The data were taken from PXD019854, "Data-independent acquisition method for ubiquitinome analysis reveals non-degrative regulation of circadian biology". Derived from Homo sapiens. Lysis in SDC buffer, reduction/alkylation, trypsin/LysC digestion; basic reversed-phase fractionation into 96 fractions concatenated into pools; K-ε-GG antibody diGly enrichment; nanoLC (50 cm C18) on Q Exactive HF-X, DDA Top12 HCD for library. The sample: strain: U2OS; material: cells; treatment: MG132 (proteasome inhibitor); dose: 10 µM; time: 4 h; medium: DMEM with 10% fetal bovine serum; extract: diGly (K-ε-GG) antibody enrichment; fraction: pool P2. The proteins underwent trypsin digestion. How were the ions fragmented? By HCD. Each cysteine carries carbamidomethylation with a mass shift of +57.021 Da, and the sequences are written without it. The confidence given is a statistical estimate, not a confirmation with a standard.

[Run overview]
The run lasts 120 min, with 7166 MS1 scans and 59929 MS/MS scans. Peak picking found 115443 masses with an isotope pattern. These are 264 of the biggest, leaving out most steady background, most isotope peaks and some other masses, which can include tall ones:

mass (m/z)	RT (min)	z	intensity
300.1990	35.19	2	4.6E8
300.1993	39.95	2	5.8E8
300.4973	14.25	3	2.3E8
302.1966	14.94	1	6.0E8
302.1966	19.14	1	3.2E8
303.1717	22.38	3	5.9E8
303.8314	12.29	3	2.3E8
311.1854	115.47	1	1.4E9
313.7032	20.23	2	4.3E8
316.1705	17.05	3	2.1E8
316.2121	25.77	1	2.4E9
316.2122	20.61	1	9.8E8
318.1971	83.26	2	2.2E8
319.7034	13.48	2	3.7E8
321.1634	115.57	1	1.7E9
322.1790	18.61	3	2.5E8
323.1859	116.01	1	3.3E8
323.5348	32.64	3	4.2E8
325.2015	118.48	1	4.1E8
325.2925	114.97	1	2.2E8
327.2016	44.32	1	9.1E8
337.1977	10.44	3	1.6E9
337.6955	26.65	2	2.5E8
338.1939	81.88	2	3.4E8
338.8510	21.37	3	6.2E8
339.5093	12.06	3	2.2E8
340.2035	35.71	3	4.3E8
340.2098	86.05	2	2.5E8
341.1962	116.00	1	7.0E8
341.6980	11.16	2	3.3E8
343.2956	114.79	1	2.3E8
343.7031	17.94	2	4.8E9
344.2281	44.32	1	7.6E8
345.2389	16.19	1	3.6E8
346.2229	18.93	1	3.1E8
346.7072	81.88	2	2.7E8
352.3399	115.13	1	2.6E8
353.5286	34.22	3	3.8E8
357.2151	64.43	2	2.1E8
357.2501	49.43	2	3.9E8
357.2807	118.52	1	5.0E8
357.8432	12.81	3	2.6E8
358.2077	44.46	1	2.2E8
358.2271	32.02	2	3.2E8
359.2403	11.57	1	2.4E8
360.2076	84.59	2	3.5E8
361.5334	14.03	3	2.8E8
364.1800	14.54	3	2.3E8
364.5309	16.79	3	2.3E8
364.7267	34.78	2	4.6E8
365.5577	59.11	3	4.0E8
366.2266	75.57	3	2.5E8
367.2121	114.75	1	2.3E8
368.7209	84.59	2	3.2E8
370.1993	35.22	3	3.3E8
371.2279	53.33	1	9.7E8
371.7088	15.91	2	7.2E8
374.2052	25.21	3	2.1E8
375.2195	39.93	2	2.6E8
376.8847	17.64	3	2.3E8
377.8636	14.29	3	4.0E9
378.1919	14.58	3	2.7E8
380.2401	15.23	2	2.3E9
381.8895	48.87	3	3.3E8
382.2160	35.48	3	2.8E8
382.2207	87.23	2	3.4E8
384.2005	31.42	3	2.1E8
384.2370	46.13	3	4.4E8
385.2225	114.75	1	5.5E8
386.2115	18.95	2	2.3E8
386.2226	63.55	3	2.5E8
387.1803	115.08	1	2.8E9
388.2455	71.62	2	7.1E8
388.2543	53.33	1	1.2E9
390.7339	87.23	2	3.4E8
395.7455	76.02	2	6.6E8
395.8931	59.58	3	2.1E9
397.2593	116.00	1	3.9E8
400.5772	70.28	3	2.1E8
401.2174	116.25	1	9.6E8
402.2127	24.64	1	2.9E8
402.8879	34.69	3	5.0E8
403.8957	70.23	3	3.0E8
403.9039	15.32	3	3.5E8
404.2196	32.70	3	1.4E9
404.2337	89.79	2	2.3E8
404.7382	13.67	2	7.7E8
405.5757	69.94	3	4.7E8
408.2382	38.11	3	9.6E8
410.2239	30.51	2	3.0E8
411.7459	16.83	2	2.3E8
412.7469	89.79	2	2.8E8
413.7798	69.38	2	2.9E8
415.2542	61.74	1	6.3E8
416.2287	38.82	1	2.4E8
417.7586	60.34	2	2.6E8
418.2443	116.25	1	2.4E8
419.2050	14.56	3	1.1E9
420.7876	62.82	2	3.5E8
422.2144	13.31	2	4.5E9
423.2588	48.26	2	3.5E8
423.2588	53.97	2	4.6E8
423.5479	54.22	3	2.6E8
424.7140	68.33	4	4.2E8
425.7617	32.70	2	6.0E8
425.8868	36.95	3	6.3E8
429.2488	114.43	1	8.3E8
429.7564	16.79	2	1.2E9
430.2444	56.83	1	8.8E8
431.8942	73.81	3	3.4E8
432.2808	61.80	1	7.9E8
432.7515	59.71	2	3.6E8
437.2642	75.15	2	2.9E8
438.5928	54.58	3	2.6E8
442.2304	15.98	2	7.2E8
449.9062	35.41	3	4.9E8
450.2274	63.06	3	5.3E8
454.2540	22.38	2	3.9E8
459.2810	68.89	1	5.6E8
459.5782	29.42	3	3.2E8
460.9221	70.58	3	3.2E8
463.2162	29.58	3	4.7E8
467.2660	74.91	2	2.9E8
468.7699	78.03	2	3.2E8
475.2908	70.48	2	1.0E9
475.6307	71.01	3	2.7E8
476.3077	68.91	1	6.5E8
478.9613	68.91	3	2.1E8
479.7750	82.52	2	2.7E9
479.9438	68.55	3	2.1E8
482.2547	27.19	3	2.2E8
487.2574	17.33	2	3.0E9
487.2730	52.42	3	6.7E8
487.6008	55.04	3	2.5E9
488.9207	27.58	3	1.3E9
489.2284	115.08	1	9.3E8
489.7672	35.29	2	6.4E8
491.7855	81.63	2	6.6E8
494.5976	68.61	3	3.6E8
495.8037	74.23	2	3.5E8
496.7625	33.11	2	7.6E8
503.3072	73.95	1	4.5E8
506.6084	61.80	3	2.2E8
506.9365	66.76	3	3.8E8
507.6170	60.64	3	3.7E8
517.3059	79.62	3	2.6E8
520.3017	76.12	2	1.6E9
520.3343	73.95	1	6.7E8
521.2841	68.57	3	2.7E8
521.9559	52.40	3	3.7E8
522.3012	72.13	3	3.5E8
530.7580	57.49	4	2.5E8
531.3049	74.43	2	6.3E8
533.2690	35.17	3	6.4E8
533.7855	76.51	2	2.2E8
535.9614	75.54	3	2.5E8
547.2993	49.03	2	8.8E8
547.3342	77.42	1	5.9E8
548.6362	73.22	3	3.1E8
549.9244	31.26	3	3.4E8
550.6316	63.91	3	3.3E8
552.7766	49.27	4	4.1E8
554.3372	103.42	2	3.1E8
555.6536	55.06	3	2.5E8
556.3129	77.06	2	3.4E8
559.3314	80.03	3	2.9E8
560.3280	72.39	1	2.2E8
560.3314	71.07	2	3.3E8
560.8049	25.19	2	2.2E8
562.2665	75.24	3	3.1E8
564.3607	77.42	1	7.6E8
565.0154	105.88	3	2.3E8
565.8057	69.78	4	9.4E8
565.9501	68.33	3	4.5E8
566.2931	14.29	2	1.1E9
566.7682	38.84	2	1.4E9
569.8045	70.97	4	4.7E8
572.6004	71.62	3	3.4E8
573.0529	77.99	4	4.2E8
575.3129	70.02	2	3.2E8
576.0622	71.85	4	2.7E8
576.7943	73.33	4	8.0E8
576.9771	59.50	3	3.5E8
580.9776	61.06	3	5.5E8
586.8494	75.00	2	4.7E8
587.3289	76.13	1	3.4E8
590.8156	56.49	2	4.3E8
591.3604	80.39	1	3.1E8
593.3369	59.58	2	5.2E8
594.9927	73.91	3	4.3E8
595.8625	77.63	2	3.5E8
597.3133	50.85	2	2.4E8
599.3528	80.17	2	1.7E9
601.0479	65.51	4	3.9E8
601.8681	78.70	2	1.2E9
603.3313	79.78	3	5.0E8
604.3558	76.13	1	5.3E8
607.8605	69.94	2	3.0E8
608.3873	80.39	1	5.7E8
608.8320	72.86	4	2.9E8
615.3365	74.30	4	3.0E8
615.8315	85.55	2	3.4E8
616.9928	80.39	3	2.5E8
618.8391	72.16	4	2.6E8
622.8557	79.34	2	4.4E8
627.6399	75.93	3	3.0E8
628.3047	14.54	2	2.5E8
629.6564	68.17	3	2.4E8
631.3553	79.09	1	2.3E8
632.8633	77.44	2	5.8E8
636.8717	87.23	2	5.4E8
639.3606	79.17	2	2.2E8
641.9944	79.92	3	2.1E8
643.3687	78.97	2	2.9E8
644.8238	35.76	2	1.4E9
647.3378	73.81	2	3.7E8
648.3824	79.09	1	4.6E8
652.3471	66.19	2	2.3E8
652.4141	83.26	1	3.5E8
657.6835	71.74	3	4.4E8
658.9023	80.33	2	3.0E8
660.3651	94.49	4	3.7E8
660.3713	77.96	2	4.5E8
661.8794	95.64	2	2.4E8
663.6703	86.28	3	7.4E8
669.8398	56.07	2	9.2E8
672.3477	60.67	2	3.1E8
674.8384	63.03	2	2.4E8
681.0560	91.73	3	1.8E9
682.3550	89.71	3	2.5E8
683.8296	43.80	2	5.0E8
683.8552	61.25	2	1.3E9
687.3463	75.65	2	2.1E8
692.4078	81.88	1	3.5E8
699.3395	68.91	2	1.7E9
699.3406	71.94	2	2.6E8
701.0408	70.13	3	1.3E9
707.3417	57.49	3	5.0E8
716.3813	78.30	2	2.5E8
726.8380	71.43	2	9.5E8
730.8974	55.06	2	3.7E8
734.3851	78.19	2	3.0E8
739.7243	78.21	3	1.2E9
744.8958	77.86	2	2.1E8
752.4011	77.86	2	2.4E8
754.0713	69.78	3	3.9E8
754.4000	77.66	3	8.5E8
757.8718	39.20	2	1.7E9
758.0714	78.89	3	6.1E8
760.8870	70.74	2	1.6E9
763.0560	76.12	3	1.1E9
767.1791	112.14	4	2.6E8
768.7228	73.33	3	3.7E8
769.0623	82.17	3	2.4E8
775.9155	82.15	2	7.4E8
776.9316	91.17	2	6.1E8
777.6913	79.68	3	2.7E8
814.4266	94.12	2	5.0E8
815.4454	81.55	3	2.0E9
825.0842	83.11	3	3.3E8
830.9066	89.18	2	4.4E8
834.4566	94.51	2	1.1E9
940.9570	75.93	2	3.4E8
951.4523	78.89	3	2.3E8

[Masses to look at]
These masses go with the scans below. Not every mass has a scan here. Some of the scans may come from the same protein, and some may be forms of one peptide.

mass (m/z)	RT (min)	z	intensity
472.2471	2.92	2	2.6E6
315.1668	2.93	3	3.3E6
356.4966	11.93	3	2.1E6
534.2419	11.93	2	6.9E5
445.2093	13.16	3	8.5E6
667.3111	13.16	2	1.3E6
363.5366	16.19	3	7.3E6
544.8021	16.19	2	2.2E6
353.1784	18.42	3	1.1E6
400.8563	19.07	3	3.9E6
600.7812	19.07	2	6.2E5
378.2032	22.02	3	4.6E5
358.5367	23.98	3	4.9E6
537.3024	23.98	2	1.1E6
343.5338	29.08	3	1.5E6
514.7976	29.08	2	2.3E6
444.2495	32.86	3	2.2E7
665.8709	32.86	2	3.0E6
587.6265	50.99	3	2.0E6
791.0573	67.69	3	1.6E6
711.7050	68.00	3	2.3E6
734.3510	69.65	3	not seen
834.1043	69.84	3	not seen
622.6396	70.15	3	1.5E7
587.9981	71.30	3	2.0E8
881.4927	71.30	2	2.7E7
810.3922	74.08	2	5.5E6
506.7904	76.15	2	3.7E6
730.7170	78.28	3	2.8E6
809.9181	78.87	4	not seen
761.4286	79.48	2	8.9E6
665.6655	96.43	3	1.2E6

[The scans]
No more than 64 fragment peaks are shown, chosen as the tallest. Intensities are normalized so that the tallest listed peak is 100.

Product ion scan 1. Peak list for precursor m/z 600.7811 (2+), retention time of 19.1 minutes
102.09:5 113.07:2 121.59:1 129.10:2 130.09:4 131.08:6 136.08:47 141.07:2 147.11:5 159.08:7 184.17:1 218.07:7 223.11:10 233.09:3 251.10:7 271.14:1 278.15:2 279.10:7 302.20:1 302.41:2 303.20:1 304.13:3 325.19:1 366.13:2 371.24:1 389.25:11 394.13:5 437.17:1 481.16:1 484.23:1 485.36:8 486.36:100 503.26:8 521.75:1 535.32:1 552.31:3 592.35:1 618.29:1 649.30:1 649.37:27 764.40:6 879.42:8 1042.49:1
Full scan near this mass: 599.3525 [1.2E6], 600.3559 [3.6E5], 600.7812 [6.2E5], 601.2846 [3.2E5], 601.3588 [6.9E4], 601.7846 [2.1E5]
Possible peptides:
* ASYDDPYK(gg)K (99%)
Annotation:
y1-H2O 129.10
y1-NH3 130.09
a2 131.08
immonium Y 136.08
b2-H2O 141.07
y1 147.11
b2 159.08
internal-SY-CO 223.11
internal-SY-H2O 233.09
internal-SY 251.10
internal-YD 279.10
b3-H2O 304.13
y4²⁺ 325.19
internal-SYD 366.13
y2-H2O 371.24
y2 389.25
internal-YDD 394.13
b4 437.17
internal-SYDD 481.16
internal-PYK(gg) 503.26
y7²⁺ 521.75
y3 552.31
internal-DPYK(gg) 618.29
y4 649.37
y5 764.40
y6 879.42
y7 1042.49

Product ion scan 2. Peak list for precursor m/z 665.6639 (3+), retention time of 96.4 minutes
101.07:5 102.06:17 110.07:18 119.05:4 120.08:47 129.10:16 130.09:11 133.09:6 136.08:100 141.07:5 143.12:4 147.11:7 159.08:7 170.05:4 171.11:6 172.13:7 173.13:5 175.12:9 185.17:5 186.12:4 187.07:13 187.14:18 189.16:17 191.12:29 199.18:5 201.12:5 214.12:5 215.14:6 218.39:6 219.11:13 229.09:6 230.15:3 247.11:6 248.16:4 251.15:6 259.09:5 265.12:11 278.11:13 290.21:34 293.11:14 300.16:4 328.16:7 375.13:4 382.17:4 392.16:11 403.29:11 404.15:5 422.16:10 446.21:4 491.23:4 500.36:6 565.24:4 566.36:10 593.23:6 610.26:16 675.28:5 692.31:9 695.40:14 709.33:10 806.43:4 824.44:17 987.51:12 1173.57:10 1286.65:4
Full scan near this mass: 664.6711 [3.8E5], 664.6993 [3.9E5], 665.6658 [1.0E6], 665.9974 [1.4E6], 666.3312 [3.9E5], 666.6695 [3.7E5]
Possible peptides: unidentified

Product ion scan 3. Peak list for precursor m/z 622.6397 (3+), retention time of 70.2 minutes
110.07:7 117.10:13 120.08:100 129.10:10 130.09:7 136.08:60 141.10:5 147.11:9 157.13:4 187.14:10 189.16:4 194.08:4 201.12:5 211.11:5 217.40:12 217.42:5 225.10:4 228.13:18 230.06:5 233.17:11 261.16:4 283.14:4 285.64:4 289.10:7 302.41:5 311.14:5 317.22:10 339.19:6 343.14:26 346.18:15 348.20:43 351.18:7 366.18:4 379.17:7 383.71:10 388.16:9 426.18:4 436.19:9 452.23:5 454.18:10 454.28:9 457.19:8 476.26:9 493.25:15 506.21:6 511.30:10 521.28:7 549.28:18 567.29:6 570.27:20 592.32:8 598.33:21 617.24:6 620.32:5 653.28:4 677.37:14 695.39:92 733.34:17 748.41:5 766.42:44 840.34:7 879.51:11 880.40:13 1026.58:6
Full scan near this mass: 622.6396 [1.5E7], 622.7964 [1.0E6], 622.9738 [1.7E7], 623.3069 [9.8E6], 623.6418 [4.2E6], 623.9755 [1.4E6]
Possible peptides: none found

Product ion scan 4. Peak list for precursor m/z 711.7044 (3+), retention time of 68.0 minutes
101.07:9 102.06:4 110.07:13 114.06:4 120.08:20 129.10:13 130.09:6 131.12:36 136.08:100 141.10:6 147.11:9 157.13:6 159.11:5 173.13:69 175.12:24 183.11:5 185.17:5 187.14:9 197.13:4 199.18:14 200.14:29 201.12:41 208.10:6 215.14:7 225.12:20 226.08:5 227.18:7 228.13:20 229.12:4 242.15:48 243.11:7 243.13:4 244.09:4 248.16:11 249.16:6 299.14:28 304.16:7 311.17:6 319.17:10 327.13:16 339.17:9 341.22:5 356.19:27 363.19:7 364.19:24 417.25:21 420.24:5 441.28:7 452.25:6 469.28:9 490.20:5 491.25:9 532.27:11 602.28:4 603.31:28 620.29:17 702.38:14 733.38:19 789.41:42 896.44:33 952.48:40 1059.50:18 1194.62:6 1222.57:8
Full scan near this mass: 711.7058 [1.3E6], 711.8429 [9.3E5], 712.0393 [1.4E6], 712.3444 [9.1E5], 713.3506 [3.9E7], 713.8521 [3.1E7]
Possible peptides:
* LQNIIDNQK(gg)YSVADIER (99%)
Annotation:
immonium Q 101.07
immonium E 102.06
immonium Y 136.08
y1 175.12
internal-II-CO 199.18
internal-NI-CO 200.14
internal-ID-CO 201.12
internal-IE-CO 215.14
b2-NH3 225.12
internal-II 227.18
internal-NI 228.13
internal-ID 229.12
b2 242.15
internal-QN 243.11
internal-IE 243.13
y2 304.16
b3-NH3 339.17
internal-NII 341.22
b3 356.19
y3 417.25
a4 441.28
b4-NH3 452.25
b4 469.28
y4 532.27
y5 603.31
y6 702.38
y7 789.41
y8 952.48
y9 1194.62

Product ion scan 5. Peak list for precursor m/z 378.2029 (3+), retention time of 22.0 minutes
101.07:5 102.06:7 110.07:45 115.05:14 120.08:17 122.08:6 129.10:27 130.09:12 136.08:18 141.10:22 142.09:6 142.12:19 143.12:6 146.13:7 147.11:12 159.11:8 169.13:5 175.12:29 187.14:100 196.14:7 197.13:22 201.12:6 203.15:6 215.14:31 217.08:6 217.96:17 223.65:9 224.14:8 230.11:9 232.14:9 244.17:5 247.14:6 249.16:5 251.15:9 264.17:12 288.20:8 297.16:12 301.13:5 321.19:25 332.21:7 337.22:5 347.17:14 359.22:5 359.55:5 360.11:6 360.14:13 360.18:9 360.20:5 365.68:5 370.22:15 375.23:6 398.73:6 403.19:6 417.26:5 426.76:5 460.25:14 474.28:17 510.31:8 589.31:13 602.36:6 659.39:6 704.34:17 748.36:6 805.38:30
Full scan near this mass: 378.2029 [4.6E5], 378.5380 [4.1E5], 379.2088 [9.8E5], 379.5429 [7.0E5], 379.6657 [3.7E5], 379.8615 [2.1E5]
Possible peptides:
* KKQGCNK(gg)R (60%)
* TLLESERER (5%)
Different peptides fit this precursor.
Annotation, assuming the first:
immonium Q 101.07
b2²⁺ 129.10
y1 175.12
y2 417.26
y5 748.36

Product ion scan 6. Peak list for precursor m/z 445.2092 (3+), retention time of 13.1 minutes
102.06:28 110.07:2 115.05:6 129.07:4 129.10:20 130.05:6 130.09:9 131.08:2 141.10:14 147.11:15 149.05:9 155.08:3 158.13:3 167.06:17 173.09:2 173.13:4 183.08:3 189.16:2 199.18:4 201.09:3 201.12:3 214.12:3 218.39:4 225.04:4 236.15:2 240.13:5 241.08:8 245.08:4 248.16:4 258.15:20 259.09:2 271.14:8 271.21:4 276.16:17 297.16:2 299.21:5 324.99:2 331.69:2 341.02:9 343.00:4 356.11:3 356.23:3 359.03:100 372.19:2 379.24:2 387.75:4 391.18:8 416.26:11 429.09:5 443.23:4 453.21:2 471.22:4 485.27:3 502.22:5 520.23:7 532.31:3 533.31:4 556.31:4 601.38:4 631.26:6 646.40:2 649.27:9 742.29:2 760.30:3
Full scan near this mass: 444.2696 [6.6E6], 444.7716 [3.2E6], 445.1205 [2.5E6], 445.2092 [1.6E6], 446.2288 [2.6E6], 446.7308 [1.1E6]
Possible peptides:
* IK(gg)EAEEEDEK (99%)
Annotation:
immonium E 102.06
y1-H2O 129.10
y1-NH3 130.09
y1 147.11
y2-H2O 258.15
y2 276.16
b2 356.23
y3 391.18
internal-K(gg)EA 443.23
b3 485.27
y4-H2O 502.22
y4 520.23
b4 556.31
y5-H2O 631.26
y5 649.27
y6-H2O 760.30

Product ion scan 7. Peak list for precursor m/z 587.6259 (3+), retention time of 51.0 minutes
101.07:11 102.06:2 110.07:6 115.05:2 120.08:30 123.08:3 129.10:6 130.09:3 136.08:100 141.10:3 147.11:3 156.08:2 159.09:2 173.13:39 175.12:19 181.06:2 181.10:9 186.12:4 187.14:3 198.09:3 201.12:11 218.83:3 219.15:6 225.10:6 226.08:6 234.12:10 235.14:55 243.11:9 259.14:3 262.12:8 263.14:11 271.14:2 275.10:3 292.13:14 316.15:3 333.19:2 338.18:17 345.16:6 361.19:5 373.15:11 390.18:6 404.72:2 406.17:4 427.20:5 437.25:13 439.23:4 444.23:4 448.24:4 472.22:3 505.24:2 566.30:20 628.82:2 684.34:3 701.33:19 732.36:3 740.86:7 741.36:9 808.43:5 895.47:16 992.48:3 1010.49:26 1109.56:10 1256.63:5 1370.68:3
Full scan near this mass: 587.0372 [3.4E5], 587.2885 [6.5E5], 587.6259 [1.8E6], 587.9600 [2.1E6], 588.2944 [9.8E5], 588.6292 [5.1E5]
Possible peptides:
* VYQNFVDSK(gg)EVYR (99%)
Annotation:
immonium Q 101.07
immonium E 102.06
immonium F 120.08
immonium Y 136.08
y1 175.12
internal-NF-CO 234.12
a2 235.14
internal-QN 243.11
internal-NF 262.12
b2 263.14
internal-YQ 292.13
y2 338.18
internal-NFV 361.19
internal-QNF 390.18
y5²⁺ 404.72
internal-YQN 406.17
y3 437.25
y6-H2O²⁺ 439.23
y6²⁺ 448.24
b4 505.24
y4 566.30
y9²⁺ 628.82
y11-H2O²⁺ 740.86
y11-H2O²⁺+i 741.36
y5 808.43
y6 895.47
y7-H2O 992.48
y7 1010.49
y8 1109.56
y9 1256.63
y10 1370.68

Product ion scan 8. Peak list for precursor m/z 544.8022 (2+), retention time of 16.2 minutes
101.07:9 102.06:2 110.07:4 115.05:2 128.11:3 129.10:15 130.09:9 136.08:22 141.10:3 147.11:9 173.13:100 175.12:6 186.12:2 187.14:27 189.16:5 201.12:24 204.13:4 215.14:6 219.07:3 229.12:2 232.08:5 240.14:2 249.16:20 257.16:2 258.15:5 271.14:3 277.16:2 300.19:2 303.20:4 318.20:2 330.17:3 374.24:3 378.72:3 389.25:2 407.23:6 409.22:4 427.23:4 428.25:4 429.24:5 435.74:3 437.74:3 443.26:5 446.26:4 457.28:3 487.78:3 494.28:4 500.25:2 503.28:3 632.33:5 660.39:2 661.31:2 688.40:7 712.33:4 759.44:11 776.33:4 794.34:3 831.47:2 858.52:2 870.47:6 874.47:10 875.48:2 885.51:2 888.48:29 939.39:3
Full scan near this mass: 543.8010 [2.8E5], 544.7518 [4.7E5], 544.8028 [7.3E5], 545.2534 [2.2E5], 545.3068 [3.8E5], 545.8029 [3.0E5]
Possible peptides:
* TLK(gg)EEVQK (99%)
Annotation:
immonium Q 101.07
immonium E 102.06
y1-H2O 129.10
y1-NH3 130.09
y1 147.11
a2 187.14
b2 215.14
y2-H2O 257.16
y2-NH3 258.15
y3 374.24
y6²⁺ 437.74
b3 457.28
y7²⁺ 494.28
y4 503.28
y5 632.33
y6 874.47

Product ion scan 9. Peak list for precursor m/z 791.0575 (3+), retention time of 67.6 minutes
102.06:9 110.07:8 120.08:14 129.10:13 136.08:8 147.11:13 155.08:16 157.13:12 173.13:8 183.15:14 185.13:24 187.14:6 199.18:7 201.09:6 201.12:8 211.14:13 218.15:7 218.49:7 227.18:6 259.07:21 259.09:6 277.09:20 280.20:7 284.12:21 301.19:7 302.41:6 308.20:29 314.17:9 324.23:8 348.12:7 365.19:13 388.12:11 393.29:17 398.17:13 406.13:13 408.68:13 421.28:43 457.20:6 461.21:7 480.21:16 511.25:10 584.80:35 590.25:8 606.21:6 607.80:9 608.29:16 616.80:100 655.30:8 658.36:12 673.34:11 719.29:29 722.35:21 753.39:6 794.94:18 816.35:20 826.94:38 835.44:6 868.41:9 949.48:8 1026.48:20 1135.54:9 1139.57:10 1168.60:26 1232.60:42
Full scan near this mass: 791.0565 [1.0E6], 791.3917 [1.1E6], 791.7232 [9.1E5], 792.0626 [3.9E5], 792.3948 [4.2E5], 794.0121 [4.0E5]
Possible peptides:
* LAEM(ox)EEPPLLPGENIK(gg)DM(ox)AK (99%)
Annotation:
immonium E 102.06
y1-H2O 129.10
y1 147.11
internal-PG 155.08
a2 157.13
internal-PL-CO 183.15
b2 185.13
internal-LL-CO 199.18
internal-AE 201.09
y2-NH3 201.12
internal-PL 211.14
y2 218.15
internal-LL 227.18
internal-EM(ox)-H2O 259.07
internal-EE 259.09
internal-EM(ox) 277.09
internal-PGE 284.12
y3-CH4SO 301.19
internal-PPL 308.20
b3 314.17
internal-PLL 324.23
internal-AEM(ox) 348.12
y3 365.19
internal-EM(ox)E-H2O 388.12
internal-PGEN 398.17
internal-EM(ox)E 406.13
internal-PPLL 421.28
b4 461.21
y4 480.21
internal-PGENI 511.25
y10-CH4SO²⁺ 584.80
b5 590.25
y10-H2O²⁺ 607.80
y10-NH3²⁺ 608.29
y10²⁺ 616.80
b6-CH4SO 655.30
y5-CH4SO 658.36
y11²⁺ 673.34
b6 719.29
y5 722.35
internal-PGENIK(gg) 753.39
y14-CH4SO²⁺ 794.94
b7 816.35
y14²⁺ 826.94
y6 835.44
y7 949.48
b9 1026.48
y9 1135.54
b10 1139.57
y10-CH4SO 1168.60
y10 1232.60

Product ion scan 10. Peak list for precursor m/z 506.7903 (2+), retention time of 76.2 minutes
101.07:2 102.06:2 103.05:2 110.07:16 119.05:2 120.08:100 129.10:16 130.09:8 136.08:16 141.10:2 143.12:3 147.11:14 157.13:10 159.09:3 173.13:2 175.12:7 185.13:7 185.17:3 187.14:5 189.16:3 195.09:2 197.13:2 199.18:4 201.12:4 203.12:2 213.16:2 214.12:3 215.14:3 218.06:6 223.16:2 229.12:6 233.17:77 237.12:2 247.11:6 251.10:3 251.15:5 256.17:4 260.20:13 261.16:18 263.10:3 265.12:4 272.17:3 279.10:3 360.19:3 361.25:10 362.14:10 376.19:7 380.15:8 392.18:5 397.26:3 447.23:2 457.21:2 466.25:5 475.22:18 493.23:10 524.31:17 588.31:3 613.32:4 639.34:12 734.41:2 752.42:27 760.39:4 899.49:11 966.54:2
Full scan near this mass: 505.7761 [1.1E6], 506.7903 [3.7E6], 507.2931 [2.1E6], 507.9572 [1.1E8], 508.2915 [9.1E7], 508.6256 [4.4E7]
Possible peptides:
* LFLDYTIK (99%)
Annotation:
immonium F 120.08
y1-H2O 129.10
y1-NH3 130.09
immonium Y 136.08
y1 147.11
internal-TI-CO 187.14
internal-TI-H2O 197.13
internal-LD-CO 201.12
internal-TI 215.14
internal-LD 229.12
a2 233.17
internal-YT-CO 237.12
internal-YT-H2O 247.11
internal-DY-CO 251.10
y2 260.20
b2 261.16
internal-YT 265.12
internal-DY 279.10
y3 361.25
internal-DYT-H2O 362.14
internal-FLD 376.19
internal-DYT 380.15
internal-LDY 392.18
internal-LDYT 493.23
y4 524.31
y5 639.34
y6-H2O 734.41
y6 752.42
y7 899.49

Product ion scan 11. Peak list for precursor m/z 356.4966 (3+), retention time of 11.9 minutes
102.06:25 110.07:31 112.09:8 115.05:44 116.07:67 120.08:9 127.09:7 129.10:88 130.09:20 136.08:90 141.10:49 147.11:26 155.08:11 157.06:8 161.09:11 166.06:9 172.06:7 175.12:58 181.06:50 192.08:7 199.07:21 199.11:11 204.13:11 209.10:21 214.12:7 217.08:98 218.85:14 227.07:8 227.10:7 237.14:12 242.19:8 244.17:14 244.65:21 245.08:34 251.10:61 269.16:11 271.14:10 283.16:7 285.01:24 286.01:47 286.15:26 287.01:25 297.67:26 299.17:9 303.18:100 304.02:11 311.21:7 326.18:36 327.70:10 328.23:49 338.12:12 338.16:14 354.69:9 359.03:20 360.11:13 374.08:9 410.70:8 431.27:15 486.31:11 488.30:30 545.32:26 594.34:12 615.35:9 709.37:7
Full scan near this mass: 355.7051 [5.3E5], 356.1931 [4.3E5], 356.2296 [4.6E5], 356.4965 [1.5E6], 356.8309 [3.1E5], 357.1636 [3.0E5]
Possible peptides:
* DEDYK(gg)QR (99%)
Annotation:
immonium E 102.06
immonium R-NH3 112.09
immonium Y 136.08
y1 175.12
a2 217.08
b2-H2O 227.07
b2 245.08
y2-NH3 286.15
y2 303.18
y4²⁺ 354.69
b3 360.11
y3 545.32

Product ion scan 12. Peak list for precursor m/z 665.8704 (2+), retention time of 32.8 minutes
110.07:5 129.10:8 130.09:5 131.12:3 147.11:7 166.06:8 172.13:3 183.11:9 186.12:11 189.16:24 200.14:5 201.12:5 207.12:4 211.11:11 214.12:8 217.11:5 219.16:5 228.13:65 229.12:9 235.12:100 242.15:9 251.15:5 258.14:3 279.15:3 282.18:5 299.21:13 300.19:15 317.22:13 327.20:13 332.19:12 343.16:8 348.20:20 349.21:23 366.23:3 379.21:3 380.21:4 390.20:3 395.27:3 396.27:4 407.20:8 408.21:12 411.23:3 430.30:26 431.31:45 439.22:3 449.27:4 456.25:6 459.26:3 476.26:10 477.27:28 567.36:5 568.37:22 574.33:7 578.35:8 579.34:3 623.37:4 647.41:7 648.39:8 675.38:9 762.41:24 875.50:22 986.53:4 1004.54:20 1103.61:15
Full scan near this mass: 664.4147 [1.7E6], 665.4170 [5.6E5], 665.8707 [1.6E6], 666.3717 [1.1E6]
Possible peptides:
* INVELSTK(gg)GQK (99%)
Annotation:
y1-H2O 129.10
y1-NH3 130.09
y1 147.11
a2 200.14
b2-NH3 211.11
b2 228.13
y2-NH3 258.14
a3 299.21
b3 327.20
y3 332.19
internal-NVE 343.16
b4-NH3 439.22
b4 456.25
y4 574.33
y5 675.38
y6 762.41
y7 875.50
y8-H2O 986.53
y8 1004.54
y9 1103.61

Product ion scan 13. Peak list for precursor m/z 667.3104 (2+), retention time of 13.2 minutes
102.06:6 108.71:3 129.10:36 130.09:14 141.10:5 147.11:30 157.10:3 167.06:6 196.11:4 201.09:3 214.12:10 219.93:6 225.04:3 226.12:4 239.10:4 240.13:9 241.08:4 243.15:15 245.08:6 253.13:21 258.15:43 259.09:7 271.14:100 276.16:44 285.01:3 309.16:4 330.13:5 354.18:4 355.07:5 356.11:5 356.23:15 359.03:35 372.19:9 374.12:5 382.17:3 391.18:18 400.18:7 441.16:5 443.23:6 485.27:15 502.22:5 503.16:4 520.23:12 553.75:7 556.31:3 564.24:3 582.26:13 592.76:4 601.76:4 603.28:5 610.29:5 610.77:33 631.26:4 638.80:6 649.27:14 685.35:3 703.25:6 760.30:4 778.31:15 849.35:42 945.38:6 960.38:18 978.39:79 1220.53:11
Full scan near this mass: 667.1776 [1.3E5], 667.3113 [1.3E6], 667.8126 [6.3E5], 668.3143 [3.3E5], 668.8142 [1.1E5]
The same neutral mass as scan 6, at another charge and at about the same time. Recurring here: scan 6's b2, b3, b4, y1, y2, y3, y4 and y5.
Possible peptides:
* IK(gg)EAEEEDEK (99%)
Annotation:
immonium E 102.06
y1-H2O 129.10
y1-NH3 130.09
y1 147.11
internal-EA 201.09
internal-EE-H2O 241.08
internal-ED 245.08
y2-H2O 258.15
internal-EE 259.09
y2 276.16
internal-EAE 330.13
internal-K(gg)E-H2O 354.18
internal-EED-H2O 356.11
b2 356.23
internal-K(gg)E 372.19
internal-EED 374.12
y3 391.18
internal-K(gg)EA 443.23
b3 485.27
y4-H2O 502.22
internal-EEED 503.16
y4 520.23
b4 556.31
y9-H2O²⁺ 601.76
y9²⁺ 610.77
y5-H2O 631.26
y5 649.27
b5 685.35
y6-H2O 760.30
y6 778.31
y7 849.35
y8-H2O 960.38
y8 978.39
y9 1220.53

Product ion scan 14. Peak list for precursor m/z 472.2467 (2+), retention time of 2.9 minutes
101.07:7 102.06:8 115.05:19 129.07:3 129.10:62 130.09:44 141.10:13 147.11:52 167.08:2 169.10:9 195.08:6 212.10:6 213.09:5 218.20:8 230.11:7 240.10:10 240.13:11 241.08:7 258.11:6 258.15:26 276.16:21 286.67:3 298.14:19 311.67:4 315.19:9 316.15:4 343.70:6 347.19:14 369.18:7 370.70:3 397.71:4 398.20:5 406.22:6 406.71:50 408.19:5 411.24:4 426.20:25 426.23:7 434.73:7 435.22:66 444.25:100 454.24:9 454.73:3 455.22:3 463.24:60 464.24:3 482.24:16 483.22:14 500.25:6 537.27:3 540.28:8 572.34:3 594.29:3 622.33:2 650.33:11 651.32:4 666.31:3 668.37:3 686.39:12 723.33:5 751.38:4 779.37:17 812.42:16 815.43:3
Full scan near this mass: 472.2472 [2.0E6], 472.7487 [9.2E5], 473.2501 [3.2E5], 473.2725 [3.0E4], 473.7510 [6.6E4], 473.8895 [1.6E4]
Possible peptides:
* QEK(gg)PAEK (99%)
Annotation:
a1 101.07
immonium E 102.06
y1-H2O 129.10
y1-NH3 130.09
internal-PA-CO 141.10
y1 147.11
internal-PA 169.10
a2 230.11
b2-H2O 240.10
b2-NH3 241.08
b2 258.11
y2-H2O 258.15
y2 276.16
internal-PAE 298.14
y5²⁺ 343.70
y3 347.19
internal-K(gg)PA 411.24
y4-H2O 426.23
y4 444.25
precursor-H2O²⁺ 463.24
b3-H2O 482.24
b3-NH3 483.22
b3 500.25
internal-EK(gg)PA 540.28
b5-H2O 650.33
b5-NH3 651.32
y5-H2O 668.37
y5 686.39
b6-H2O 779.37
y6 815.43

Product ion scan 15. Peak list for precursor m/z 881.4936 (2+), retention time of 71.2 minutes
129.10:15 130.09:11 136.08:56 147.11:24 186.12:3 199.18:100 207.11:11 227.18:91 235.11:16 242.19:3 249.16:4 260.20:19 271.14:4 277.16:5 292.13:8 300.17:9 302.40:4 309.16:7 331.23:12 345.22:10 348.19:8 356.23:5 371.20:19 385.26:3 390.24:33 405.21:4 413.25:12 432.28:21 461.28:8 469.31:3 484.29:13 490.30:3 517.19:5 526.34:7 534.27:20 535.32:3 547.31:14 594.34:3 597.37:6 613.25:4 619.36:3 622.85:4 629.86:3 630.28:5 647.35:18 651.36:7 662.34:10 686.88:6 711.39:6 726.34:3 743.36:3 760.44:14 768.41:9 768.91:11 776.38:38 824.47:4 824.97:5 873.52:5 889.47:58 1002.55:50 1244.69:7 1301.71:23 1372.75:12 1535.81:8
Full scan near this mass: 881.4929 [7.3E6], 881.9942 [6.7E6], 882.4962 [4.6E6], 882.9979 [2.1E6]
Possible peptides:
* LIYAGK(gg)ILNDDTALK (99%)
Annotation:
y1-H2O 129.10
y1-NH3 130.09
immonium Y 136.08
y1 147.11
a2 199.18
internal-YA-CO 207.11
b2 227.18
internal-YA 235.11
y2-H2O 242.19
internal-IY-CO 249.16
y2 260.20
internal-IY 277.16
internal-YAG 292.13
internal-GK(gg) 300.17
y3 331.23
internal-IYA 348.19
internal-K(gg)I 356.23
internal-AGK(gg) 371.20
b3 390.24
internal-IYAG 405.21
internal-GK(gg)I 413.25
y4 432.28
b4 461.28
internal-K(gg)IL 469.31
internal-AGK(gg)I 484.29
internal-GK(gg)IL 526.34
internal-YAGK(gg) 534.27
y5 547.31
y10²⁺ 622.85
y11²⁺ 651.36
y6 662.34
y12²⁺ 686.88
b6 760.44
y13²⁺ 768.41
y13²⁺+i 768.91
y7 776.38
b7 873.52
y8 889.47
y9 1002.55
y10 1244.69
y11 1301.71
y12 1372.75
y13 1535.81

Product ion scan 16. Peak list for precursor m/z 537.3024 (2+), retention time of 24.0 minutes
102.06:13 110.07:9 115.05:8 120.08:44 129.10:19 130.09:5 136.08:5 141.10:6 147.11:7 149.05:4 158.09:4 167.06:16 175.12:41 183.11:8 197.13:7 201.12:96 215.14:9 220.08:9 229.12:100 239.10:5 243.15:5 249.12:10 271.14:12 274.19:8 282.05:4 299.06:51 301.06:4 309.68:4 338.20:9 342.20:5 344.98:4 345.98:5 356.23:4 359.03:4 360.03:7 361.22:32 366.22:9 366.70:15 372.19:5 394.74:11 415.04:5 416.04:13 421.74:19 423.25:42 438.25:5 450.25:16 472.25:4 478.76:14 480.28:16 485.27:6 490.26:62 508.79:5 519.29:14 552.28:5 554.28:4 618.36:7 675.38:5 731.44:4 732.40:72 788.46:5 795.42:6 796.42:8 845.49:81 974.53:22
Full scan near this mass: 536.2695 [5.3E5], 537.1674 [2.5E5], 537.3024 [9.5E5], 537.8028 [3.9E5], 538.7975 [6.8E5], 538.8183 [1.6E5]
Possible peptides:
* VEIK(gg)ESVR (99%)
Annotation:
immonium E 102.06
y1-NH3 158.09
y1 175.12
a2 201.12
b2 229.12
y2 274.19
b3 342.20
internal-IK(gg) 356.23
y3 361.22
y5²⁺ 366.70
internal-K(gg)E 372.19
y6²⁺ 423.25
b7²⁺ 450.25
y4-H2O 472.25
y7-H2O²⁺ 478.76
internal-EIK(gg) 485.27
y4 490.26
y5 732.40
y6 845.49
y7 974.53

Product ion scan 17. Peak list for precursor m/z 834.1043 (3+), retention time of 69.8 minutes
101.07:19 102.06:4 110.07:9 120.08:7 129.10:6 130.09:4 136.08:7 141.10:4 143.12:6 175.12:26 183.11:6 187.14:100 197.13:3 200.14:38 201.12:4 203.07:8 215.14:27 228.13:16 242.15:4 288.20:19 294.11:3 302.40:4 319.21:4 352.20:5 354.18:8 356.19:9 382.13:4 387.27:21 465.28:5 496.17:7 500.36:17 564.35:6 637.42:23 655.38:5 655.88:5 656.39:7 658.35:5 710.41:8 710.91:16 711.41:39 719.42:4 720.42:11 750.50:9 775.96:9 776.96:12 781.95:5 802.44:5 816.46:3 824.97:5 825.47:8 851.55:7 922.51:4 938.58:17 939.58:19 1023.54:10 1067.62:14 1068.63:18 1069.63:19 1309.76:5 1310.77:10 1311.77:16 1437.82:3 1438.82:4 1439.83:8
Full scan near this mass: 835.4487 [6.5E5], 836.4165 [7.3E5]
Possible peptides: no peptide assigned

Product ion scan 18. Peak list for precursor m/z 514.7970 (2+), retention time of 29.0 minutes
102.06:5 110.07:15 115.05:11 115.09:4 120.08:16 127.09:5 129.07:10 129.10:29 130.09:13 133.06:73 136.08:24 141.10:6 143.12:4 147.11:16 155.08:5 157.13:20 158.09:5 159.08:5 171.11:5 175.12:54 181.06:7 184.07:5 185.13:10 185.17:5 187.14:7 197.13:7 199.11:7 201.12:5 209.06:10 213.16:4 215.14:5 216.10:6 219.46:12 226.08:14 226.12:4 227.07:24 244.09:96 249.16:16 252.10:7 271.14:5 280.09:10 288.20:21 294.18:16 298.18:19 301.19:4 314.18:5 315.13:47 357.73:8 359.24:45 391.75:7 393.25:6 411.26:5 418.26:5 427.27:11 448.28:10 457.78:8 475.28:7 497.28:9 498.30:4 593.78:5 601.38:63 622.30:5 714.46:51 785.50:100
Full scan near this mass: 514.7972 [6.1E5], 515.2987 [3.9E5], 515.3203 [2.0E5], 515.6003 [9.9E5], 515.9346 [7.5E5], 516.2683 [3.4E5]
Possible peptides:
* QDALK(gg)ALR (99%)
Annotation:
internal-AL-CO 157.13
y1-NH3 158.09
y1 175.12
internal-AL 185.13
a2 216.10
b2-H2O 226.08
b2-NH3 227.07
b2 244.09
y2 288.20
y4²⁺ 301.19
internal-K(gg)A 314.18
b3 315.13
y5²⁺ 357.73
y3 359.24
y6²⁺ 393.25
internal-ALK(gg) 427.27
y4 601.38
y5 714.46
y6 785.50

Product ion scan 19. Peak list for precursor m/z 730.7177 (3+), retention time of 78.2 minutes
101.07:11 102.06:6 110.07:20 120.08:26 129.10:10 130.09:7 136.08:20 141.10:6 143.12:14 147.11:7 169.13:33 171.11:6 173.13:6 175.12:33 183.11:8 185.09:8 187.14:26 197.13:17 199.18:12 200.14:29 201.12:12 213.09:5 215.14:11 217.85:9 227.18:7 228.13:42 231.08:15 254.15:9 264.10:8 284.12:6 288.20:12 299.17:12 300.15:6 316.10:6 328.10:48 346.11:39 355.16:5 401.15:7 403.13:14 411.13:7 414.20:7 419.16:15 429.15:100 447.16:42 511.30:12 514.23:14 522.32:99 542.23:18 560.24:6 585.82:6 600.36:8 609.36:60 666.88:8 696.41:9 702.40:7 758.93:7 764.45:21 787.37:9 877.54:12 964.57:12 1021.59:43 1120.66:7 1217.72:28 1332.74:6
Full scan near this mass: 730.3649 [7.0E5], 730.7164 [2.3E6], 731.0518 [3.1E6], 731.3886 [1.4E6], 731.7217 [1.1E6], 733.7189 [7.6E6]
Possible peptides:
* (pyro)-QSM(ox)TLNLADPVGSLK(gg)PHLR (99%)
Annotation:
immonium Q 101.07
immonium H 110.07
internal-PV-CO 169.13
internal-SL-CO 173.13
y1 175.12
internal-SL-H2O 183.11
internal-DP-CO 185.09
internal-TL-CO 187.14
internal-PV 197.13
internal-LN-CO 200.14
internal-SL 201.12
internal-DP 213.09
internal-TL 215.14
internal-LN 228.13
internal-PVG 254.15
internal-ADP 284.12
y2 288.20
internal-NLA 299.17
internal-LAD 300.15
b3-H2O 328.10
b3 346.11
internal-NLAD 414.20
a4 419.16
b4-H2O 429.15
b4 447.16
y8²⁺ 511.30
y4 522.32
b5-H2O 542.23
b5 560.24
y10-H2O²⁺ 600.36
y10²⁺ 609.36
y11²⁺ 666.88
internal-PVGSLK(gg) 696.41
y12²⁺ 702.40
y13²⁺ 758.93
y5 764.45
b7 787.37
y6 877.54
y7 964.57
y8 1021.59
y9 1120.66
y10 1217.72
y11 1332.74

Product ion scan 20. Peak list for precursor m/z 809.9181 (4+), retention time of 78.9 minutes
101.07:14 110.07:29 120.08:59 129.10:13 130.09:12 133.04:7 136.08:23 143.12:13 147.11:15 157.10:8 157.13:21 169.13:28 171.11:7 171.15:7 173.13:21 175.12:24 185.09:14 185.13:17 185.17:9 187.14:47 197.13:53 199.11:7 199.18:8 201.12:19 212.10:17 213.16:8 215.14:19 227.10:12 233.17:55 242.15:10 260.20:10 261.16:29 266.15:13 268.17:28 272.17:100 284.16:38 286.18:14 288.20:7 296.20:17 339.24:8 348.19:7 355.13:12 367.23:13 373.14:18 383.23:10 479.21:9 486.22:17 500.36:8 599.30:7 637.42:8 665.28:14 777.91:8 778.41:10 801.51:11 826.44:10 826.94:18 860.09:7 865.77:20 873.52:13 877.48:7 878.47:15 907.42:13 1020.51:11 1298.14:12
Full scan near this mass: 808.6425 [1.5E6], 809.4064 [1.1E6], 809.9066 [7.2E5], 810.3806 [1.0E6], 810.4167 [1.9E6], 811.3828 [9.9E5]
Possible peptides: unknown

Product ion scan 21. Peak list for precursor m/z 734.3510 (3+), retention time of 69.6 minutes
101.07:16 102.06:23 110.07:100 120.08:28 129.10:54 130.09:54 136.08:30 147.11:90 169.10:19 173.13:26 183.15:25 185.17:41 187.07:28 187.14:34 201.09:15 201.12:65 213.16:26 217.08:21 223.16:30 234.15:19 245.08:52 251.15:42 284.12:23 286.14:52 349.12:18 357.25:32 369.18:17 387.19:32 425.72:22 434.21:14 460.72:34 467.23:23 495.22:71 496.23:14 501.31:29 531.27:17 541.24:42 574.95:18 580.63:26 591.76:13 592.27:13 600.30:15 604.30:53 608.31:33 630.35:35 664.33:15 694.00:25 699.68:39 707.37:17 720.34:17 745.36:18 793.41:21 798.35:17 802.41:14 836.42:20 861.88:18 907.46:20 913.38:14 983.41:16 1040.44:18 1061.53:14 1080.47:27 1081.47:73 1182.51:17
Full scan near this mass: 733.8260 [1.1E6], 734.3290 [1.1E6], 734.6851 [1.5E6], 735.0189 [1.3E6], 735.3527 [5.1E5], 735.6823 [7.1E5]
Possible peptides: unknown

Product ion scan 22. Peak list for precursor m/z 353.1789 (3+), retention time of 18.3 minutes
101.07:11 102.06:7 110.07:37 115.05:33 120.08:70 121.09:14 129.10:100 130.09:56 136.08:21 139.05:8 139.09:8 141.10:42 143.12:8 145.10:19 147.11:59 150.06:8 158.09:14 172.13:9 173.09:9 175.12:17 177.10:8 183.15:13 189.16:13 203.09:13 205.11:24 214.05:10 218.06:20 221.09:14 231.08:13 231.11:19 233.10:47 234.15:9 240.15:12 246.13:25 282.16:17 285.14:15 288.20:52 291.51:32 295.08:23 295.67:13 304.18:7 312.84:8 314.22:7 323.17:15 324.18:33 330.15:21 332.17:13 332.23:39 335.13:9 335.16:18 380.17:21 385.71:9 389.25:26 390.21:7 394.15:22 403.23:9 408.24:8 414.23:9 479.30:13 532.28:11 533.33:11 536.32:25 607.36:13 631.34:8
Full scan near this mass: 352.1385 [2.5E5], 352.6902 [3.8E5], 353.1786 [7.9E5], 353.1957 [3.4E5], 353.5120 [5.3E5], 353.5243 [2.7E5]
Possible peptides:
* M(ox)M(ox)VAGFK(gg)K (98%)
Annotation:
immonium F 120.08
y1-H2O 129.10
y1-NH3 130.09
y1 147.11
b2-CH4SO 231.08
b2 295.08
y5-NH3²⁺ 324.18
b3-CH4SO 330.15
y2 389.25
b3 394.15
y3 536.32

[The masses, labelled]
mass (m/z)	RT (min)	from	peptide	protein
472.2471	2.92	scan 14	QEK(gg)PAEK	RAD23B
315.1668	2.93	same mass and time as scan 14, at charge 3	QEK(gg)PAEK	RAD23B
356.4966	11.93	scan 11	DEDYK(gg)QR	HNRNPU
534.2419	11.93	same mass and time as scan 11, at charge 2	DEDYK(gg)QR	HNRNPU
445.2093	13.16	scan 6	IK(gg)EAEEEDEK	NDC80
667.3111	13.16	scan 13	IK(gg)EAEEEDEK	NDC80
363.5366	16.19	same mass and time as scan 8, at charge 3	TLK(gg)EEVQK	NDC80
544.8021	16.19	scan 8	TLK(gg)EEVQK	NDC80
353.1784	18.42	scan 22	M(ox)M(ox)VAGFK(gg)K	HNRNPU
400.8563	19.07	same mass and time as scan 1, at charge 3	ASYDDPYK(gg)K	RBM14
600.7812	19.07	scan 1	ASYDDPYK(gg)K	RBM14
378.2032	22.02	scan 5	KKQGCNK(gg)R (uncertain)	ERCC6, if the peptide is right
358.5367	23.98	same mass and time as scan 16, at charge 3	VEIK(gg)ESVR	PRPSAP1
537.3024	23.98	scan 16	VEIK(gg)ESVR	PRPSAP1
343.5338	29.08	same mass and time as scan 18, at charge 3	QDALK(gg)ALR	ERCC6
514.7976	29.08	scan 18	QDALK(gg)ALR	ERCC6
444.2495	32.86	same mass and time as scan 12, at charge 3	INVELSTK(gg)GQK	RBM14
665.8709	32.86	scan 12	INVELSTK(gg)GQK	RBM14
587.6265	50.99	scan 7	VYQNFVDSK(gg)EVYR	ERCC6
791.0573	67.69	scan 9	LAEM(ox)EEPPLLPGENIK(gg)DM(ox)AK	MTMR2
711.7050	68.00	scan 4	LQNIIDNQK(gg)YSVADIER	NDC80
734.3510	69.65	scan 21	not assigned	-
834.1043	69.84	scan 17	not assigned	-
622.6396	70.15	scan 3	not assigned	-
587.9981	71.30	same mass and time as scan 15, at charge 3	LIYAGK(gg)ILNDDTALK	RAD23B
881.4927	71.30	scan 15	LIYAGK(gg)ILNDDTALK	RAD23B
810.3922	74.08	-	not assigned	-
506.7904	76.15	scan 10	LFLDYTIK	NDC80
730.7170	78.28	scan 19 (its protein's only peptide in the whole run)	(pyro)-QSM(ox)TLNLADPVGSLK(gg)PHLR	JUN (rests on one peptide)
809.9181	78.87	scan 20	not assigned	-
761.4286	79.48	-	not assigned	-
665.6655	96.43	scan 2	not assigned	-

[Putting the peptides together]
- Scans 1 and 12: 2 peptides of RNA-binding protein 14 (RBM14, Q96PK6). These scans cover residues 142-152 and 586-594 of its 669 residues.
- Scans 4, 6, 8, 10 and 13: 4 peptides of Kinetochore protein NDC80 homolog (NDC80, O14777). These scans cover residues 224-231, 352-368, 502-509 and 518-527 of its 642 residues.
- Scans 7 and 18: 2 peptides of DNA excision repair protein ERCC-6 (ERCC6, Q03468). These scans cover residues 775-787 and 1291-1298 of its 1493 residues. Scan 5 may belong here too.
- Scans 11 and 22: 2 peptides of Heterogeneous nuclear ribonucleoprotein U (HNRNPU, Q00839). These scans cover residues 537-544 and 610-616 of its 825 residues.
- Scans 14 and 15: 2 peptides of UV excision repair protein RAD23 homolog B (RAD23B, P54727). These scans cover residues 46-60 and 145-151 of its 409 residues.